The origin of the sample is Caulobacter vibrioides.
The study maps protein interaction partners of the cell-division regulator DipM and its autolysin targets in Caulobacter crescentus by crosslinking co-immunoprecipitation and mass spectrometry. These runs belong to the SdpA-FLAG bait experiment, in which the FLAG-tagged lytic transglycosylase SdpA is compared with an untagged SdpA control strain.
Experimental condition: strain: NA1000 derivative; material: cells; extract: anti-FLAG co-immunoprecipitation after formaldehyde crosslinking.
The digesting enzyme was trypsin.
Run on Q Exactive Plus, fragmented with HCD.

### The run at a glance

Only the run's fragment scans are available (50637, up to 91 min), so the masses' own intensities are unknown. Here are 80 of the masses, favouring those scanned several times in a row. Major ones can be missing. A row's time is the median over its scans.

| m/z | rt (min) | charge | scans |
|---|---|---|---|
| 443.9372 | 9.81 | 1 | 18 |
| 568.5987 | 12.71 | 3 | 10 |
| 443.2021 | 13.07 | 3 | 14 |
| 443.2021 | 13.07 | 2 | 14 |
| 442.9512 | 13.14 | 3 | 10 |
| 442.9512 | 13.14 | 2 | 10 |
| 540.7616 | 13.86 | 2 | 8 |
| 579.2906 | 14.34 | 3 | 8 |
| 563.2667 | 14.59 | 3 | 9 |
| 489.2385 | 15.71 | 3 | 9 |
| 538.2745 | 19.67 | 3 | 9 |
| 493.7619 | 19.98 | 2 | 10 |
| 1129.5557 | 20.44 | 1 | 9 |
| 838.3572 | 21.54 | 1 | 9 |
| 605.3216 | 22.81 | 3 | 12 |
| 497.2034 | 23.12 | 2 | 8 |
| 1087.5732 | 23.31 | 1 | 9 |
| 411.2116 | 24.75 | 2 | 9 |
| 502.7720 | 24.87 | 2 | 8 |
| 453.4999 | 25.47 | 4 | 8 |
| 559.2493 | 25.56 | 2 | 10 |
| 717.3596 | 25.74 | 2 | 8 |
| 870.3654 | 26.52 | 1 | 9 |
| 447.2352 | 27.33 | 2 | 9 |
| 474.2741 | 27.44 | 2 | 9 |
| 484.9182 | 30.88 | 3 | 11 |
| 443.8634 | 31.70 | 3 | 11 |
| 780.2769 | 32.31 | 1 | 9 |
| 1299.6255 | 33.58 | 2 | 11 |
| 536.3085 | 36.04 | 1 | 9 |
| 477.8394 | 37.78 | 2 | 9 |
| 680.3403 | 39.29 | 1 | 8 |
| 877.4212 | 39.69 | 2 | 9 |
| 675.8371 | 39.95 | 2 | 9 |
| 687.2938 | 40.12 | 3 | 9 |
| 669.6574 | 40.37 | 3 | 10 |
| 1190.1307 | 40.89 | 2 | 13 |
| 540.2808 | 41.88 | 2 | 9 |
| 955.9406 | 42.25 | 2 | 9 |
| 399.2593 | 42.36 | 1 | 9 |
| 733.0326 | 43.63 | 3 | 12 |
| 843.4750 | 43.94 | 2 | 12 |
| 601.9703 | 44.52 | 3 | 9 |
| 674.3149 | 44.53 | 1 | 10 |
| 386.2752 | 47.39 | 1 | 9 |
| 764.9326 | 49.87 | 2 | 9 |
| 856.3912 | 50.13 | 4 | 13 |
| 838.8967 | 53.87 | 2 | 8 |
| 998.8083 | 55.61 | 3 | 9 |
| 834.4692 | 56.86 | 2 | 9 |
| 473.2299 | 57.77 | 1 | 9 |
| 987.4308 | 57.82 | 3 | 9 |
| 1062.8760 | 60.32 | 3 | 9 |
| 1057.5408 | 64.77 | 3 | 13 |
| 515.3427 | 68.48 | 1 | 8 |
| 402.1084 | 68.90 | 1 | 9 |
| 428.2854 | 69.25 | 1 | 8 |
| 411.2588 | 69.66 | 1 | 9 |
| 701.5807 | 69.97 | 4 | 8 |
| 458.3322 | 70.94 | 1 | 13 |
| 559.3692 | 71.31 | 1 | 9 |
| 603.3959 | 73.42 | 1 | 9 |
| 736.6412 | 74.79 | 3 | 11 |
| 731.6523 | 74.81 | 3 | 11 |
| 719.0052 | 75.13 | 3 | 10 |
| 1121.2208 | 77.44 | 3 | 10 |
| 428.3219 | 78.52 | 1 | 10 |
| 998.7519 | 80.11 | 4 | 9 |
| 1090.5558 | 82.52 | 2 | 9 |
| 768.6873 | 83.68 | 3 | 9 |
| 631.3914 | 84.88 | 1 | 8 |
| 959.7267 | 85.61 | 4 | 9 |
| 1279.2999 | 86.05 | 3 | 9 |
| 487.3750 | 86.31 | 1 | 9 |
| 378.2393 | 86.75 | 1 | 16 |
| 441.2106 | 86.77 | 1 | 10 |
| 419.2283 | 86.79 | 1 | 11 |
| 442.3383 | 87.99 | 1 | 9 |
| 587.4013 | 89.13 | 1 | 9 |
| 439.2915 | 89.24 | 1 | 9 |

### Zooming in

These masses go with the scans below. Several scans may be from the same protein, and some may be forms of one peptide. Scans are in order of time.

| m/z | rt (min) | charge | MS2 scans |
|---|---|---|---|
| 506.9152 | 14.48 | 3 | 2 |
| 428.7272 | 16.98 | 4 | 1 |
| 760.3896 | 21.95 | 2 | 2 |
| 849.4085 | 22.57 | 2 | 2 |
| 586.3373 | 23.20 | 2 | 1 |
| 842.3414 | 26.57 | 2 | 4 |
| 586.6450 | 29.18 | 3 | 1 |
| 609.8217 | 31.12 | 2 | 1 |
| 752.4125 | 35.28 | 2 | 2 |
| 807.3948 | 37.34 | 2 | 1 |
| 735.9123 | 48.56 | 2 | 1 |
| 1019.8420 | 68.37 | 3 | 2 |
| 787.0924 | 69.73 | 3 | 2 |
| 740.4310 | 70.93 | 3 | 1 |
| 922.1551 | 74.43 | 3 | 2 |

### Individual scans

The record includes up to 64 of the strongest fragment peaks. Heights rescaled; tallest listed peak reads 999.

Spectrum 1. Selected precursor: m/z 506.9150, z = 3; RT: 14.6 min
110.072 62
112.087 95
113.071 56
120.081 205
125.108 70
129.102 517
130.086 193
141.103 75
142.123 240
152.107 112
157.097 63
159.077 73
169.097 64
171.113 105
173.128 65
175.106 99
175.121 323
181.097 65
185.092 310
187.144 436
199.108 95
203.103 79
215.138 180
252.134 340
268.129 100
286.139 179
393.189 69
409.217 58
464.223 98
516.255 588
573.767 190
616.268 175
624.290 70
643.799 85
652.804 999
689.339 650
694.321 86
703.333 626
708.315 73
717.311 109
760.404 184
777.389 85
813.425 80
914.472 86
Matches:
1. LTGTDARDPQSAMR | 99%
What each peak is:
175.121: y1
464.223: y4
689.339: y6
516.255: y9 2+
573.767: y10 2+
624.290: y11 2+
652.804: y12 2+
703.333: y13 2+
215.138: b2
643.799: y12-H2O 2+
694.321: y13-H2O 2+
187.144: a2
159.077: int TG
112.087: R-NH3 immonium

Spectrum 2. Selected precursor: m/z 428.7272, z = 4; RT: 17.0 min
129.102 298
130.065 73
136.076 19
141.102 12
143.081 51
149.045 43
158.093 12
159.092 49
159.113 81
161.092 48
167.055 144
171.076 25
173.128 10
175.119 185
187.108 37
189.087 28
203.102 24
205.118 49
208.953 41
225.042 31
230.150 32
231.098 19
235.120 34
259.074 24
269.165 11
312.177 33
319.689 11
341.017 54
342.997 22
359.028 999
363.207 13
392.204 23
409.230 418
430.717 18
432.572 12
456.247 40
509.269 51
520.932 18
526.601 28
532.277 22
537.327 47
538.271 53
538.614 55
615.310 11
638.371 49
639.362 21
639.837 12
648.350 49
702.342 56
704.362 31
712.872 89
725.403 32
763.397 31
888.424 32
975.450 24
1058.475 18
Matches:
1. VSTELRDWSTKPHR | 99%
What each peak is:
175.119: y1
312.177: y2
409.230: y3
205.118: y3 2+
537.327: y4
269.165: y4 2+
638.371: y5
319.689: y5 2+
725.403: y6
363.207: y6 2+
456.247: y7 2+
648.350: y10 2+
432.572: y10 3+
712.872: y11 2+
763.397: y12 2+
509.269: y12 3+
538.271: y13 3+
187.108: b2
158.093: y1-NH3
392.204: y3-NH3
639.837: y10-NH3 2+
704.362: y11-NH3 2+
159.113: a2
159.092: W immonium

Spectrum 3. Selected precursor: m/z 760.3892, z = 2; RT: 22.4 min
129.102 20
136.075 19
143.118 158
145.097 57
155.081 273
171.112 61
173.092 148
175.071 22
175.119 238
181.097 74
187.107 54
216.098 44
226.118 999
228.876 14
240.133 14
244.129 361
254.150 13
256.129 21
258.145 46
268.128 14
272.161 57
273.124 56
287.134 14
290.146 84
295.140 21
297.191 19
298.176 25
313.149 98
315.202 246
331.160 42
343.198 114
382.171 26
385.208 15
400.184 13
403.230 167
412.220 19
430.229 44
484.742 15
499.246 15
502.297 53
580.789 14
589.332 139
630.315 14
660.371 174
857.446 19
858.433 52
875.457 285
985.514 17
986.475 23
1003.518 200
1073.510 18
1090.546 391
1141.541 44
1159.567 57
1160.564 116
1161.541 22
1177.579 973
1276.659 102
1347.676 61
Matches:
1. ATAVSSQNTASVLDR | 99%
What each peak is:
175.119: y1
290.146: y2
403.230: y3
502.297: y4
589.332: y5
660.371: y6
875.457: y8
1003.518: y9
1090.546: y10
1177.579: y11
1276.659: y12
1347.676: y13
173.092: b2
244.129: b3
343.198: b4
430.229: b5
857.446: y8-H2O
858.433: y8-NH3
985.514: y9-H2O
1159.567: y11-H2O
630.315: y12-NH3 2+
155.081: b2-H2O
226.118: b3-H2O
412.220: b5-H2O
499.246: b6-H2O
145.097: a2
315.202: a4
143.118: int AV-CO
171.112: int AV
175.071: int SS
187.107: int VS
216.098: int SQ
240.133: int AVS-H2O
254.150: int TAV-H2O
258.145: int AVS
272.161: int TAV
287.134: int NTA

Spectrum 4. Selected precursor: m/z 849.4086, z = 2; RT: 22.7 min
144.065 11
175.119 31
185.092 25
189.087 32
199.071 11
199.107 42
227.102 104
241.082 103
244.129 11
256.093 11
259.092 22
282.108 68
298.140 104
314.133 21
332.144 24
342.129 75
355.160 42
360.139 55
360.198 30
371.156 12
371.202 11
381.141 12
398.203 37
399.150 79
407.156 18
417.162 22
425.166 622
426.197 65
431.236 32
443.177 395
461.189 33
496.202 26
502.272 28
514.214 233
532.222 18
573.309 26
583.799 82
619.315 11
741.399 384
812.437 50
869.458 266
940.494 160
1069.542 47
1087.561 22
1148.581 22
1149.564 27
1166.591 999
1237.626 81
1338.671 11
Matches:
1. (ac)-TDTTAPEAGAPAAAAGGAR | 99%
What each peak is:
175.119: y1
360.198: y4
431.236: y5
502.272: y6
573.309: y7
741.399: y9
371.202: y9 2+
812.437: y10
869.458: y11
940.494: y12
1069.542: y13
1166.591: y14
583.799: y14 2+
1237.626: y15
619.315: y15 2+
1338.671: y16
144.065: b1
259.092: b2
360.139: b3
461.189: b4
532.222: b5
1148.581: y14-H2O
1149.564: y14-NH3
241.082: b2-H2O
342.129: b3-H2O
443.177: b4-H2O
514.214: b5-H2O
332.144: a3
199.107: int PE-CO
227.102: int PE
298.140: int APE
355.160: int PEAG
426.197: int PEAGA

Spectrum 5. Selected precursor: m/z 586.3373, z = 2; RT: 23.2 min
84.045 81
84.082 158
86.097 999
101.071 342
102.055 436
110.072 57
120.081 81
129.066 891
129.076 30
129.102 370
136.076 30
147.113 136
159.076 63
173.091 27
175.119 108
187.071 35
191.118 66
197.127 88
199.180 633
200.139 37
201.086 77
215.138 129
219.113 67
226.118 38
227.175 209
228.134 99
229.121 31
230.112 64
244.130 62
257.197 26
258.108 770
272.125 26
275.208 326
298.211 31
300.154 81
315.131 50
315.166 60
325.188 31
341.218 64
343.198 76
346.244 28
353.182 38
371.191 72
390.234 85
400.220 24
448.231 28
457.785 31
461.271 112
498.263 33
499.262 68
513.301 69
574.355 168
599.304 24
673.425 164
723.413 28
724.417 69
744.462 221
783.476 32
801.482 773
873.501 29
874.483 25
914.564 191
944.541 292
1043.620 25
Matches:
1. GAEIGAVLADKK | 99%
What each peak is:
147.113: y1
275.208: y2
390.234: y3
461.271: y4
574.355: y5
673.425: y6
744.462: y7
801.482: y8
914.564: y9
457.785: y9 2+
1043.620: y10
129.066: b2
258.108: b3
371.191: b4
129.102: y1-H2O
257.197: y2-H2O
783.476: y8-H2O
513.301: y10-H2O 2+
353.182: b4-H2O
101.071: a2
230.112: a3
343.198: a4
159.076: int AD-CO
173.091: int AE-CO
187.071: int AD
201.086: int AE
228.134: int GAV
244.130: int DK
300.154: int EIG
315.166: int ADK
341.218: int IGAV
84.045: E-H2O immonium
84.082: K-NH3 immonium
86.097: L/I immonium
102.055: E immonium
Probable co-eluting peptide: LIAEAVEVAKK (2+), giving b2 227.175, b3 298.211, y3 346.244, y8 873.501, y9 944.541

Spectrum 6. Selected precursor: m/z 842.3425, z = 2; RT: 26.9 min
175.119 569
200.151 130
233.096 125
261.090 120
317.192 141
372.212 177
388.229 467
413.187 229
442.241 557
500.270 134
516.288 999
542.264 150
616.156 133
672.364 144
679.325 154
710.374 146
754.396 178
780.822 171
Matches: unassigned

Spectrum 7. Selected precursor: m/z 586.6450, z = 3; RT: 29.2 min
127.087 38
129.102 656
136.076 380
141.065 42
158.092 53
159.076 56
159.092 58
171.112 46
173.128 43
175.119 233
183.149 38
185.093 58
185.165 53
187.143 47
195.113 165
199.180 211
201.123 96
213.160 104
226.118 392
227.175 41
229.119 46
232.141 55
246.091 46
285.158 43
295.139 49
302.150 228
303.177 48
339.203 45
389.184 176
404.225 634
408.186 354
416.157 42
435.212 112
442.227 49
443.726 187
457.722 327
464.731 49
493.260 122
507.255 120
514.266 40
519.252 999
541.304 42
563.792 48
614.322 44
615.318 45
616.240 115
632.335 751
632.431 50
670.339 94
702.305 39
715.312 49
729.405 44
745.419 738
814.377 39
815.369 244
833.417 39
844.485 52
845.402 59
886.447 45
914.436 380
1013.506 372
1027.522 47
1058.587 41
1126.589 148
Matches:
1. AKAEHYDVVLIDTAGR | 98%
What each peak is:
175.119: y1
232.141: y2
303.177: y3
404.225: y4
519.252: y5
632.335: y6
745.419: y7
844.485: y8
1058.587: y10
815.369: b7
408.186: b7 2+
914.436: b8
457.722: b8 2+
1013.506: b9
507.255: b9 2+
1126.589: b10
563.792: b10 2+
158.092: y1-NH3
614.322: y6-H2O
127.087: b3-H2O 2+
886.447: a8
185.165: int VL-CO
199.180: int LI-CO
201.123: int ID-CO
213.160: int VL
227.175: int LI
229.119: int ID
416.157: int HYD
136.076: Y immonium

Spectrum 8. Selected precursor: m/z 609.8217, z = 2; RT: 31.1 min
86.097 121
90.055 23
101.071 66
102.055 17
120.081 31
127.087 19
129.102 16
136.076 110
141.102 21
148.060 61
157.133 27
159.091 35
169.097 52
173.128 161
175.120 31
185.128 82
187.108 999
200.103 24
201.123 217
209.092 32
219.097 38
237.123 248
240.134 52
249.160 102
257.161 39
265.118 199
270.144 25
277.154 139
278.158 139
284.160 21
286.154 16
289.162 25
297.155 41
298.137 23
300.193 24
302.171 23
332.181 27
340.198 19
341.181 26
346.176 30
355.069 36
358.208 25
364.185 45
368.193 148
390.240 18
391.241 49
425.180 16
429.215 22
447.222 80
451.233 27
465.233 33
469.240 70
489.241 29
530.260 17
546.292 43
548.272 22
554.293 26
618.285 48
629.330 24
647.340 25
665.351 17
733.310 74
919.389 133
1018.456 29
Matches: unknown

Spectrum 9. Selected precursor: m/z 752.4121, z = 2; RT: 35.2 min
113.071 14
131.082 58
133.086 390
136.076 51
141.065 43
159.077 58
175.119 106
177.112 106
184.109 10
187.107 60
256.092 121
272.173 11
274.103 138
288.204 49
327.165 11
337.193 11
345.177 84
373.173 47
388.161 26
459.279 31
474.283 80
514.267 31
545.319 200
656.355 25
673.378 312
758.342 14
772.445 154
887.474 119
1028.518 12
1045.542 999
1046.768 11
Matches:
1. MTSRGAALVTGAGRR | 60%
What each peak is:
175.119: y1
459.279: y4
887.474: b9
1045.542: b11
1028.518: b11-NH3
514.267: b11-H2O 2+
656.355: b14-H2O 2+

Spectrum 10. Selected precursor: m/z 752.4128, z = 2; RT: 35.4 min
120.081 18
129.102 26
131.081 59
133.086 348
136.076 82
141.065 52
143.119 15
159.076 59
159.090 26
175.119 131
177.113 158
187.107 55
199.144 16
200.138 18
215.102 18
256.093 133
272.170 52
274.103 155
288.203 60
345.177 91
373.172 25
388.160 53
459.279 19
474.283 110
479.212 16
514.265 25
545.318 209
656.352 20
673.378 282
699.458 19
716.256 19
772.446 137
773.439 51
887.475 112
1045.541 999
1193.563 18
Matches:
1. MTSRGAALVTGAGRR | 60%
What each peak is:
175.119: y1
459.279: y4
887.475: b9
1045.541: b11
514.265: b11-H2O 2+
656.352: b14-H2O 2+

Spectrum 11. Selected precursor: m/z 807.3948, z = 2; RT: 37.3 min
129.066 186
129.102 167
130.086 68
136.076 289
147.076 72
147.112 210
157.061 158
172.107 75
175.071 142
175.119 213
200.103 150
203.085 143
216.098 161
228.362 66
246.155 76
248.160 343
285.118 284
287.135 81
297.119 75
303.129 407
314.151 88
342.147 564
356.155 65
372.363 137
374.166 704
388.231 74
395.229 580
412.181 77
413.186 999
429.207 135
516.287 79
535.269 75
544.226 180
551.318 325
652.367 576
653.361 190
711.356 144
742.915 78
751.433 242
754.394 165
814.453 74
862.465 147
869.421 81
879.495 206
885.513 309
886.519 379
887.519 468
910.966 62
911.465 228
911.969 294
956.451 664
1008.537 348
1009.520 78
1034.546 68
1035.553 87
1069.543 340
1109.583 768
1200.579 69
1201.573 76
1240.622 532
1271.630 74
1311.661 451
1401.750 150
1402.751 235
Matches:
1. SSQAMTEQVTGVFTK | 99%
What each peak is:
147.112: y1
248.160: y2
395.229: y3
551.318: y5
652.367: y6
751.433: y7
879.495: y8
1008.537: y9
1109.583: y10
1240.622: y11
1311.661: y12
175.071: b2
303.129: b3
374.166: b4
129.102: y1-H2O
130.086: y1-NH3
862.465: y8-NH3
711.356: y13-H2O 2+
157.061: b2-H2O
285.118: b3-H2O
356.155: b4-H2O
147.076: a2
172.107: int QA-CO
200.103: int QA
203.085: int AM
216.098: int SQ
287.135: int SQA

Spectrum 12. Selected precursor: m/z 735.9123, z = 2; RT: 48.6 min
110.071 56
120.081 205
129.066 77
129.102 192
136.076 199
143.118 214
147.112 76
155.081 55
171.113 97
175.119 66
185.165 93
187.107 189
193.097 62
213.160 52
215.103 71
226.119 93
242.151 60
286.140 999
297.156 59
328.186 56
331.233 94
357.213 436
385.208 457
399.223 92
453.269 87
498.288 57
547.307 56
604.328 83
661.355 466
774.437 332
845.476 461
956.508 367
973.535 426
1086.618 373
Matches:
1. VADVIQALGGSEALK | 99%
What each peak is:
147.112: y1
331.233: y3
547.307: y5
604.328: y6
661.355: y7
774.437: y8
845.476: y9
973.535: y10
1086.618: y11
171.113: b2
286.140: b3
385.208: b4
498.288: b5
129.102: y1-H2O
956.508: y10-NH3
143.118: a2
357.213: a4
185.165: int VI-CO
187.107: int DV-CO
213.160: int VI
215.103: int DV
242.151: int IQ
328.186: int DVI
399.223: int ADVI

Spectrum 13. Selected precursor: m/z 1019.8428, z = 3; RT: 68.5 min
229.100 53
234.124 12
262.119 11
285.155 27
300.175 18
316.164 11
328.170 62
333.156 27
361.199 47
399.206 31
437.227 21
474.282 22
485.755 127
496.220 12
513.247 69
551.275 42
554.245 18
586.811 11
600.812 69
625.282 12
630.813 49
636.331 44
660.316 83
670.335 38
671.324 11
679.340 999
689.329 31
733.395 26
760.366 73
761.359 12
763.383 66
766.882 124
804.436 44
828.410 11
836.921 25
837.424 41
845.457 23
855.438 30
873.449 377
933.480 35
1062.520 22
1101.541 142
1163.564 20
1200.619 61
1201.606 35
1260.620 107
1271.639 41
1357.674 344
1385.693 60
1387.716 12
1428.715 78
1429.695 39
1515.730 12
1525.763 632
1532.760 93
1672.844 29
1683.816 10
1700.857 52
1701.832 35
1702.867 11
Matches: no peptide assigned

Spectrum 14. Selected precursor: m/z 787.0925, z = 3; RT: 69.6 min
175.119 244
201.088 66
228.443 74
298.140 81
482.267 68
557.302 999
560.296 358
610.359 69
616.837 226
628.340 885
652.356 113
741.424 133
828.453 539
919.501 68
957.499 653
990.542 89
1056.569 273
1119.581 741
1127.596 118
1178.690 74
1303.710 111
Matches:
1. GFGTFKPALAELAVESLAPVGER | 99%
What each peak is:
175.119: y1
557.302: y5
628.340: y6
741.424: y7
828.453: y8
957.499: y9
1056.569: y10
1127.596: y11
919.501: b9
990.542: b10
1119.581: b11
560.296: b11 2+
616.837: b12 2+
1303.710: b13
652.356: b13 2+
201.088: int AE

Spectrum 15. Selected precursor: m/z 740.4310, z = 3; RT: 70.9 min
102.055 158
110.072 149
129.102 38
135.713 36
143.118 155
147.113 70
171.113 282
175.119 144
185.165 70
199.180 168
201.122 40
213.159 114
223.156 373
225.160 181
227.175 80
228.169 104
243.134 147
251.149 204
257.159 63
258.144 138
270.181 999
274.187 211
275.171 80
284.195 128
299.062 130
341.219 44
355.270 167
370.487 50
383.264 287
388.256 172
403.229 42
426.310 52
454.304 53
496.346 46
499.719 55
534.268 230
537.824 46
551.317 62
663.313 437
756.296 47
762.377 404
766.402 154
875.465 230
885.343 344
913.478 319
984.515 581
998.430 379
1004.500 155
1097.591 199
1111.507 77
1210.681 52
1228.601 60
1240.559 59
Matches: none found

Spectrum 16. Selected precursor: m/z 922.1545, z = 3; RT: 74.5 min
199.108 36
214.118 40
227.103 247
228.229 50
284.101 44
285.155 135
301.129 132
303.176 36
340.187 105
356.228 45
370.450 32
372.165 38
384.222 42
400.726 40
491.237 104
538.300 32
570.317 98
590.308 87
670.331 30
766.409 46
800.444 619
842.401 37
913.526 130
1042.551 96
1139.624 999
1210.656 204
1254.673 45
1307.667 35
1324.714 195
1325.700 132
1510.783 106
Matches:
1. AVGGVAETVTAANIWNAPELPIVGMGAR | 90%
What each peak is:
303.176: y3
491.237: y5
590.308: y6
800.444: y8
400.726: y8 2+
913.526: y9
1139.624: y11
570.317: y11 2+
1210.656: y12
1324.714: y13
1510.783: y14
285.155: b4
384.222: b5
1254.673: b14
1307.667: y13-NH3
766.409: b9-H2O
356.228: a5
199.108: int PE-CO
214.118: int VGG
227.103: int PE
301.129: int WN
340.187: int PEL
372.165: int WNA

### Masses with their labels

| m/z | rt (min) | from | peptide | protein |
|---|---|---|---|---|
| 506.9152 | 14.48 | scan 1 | LTGTDARDPQSAMR | pyridoxal kinase (A0A0H3C5I0) |
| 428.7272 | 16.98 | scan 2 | VSTELRDWSTKPHR | Lipoprotein (A0A0H3CCJ3) |
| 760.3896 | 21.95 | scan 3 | ATAVSSQNTASVLDR | flgD |
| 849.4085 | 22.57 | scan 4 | (ac)-TDTTAPEAGAPAAAAGGAR | rpsR |
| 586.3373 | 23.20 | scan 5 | GAEIGAVLADKK | pyridoxal kinase (A0A0H3C5I0) |
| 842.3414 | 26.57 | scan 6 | no label | - |
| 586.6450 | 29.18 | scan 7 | AKAEHYDVVLIDTAGR | ftsY |
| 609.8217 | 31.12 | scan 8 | no label | - |
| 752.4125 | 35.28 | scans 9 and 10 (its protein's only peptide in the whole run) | MTSRGAALVTGAGRR (uncertain) | SDR pteridine reductase (A0A0H3C5D6), if the peptide is right (rests on one peptide) |
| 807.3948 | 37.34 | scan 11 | SSQAMTEQVTGVFTK | ftsY |
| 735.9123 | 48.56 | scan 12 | VADVIQALGGSEALK | GT1 family glyscosyl transferase (A0A0H3C5D1) |
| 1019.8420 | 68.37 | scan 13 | no label | - |
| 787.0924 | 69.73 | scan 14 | GFGTFKPALAELAVESLAPVGER | trpS |
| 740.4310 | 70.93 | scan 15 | no label | - |
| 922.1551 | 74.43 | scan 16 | AVGGVAETVTAANIWNAPELPIVGMGAR | pyridoxal kinase (A0A0H3C5I0) |

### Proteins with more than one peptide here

- Scans 1, 5 and 16: 3 peptides of pyridoxal kinase (CCNA_00256, A0A0H3C5I0). These scans cover residues 159-172, 189-200 and 242-269 of its 283 residues.
- Scans 7 and 11: 2 peptides of Signal recognition particle receptor FtsY (ftsY, A0A0H3CEE0). These scans cover residues 22-36 and 187-202 of its 313 residues.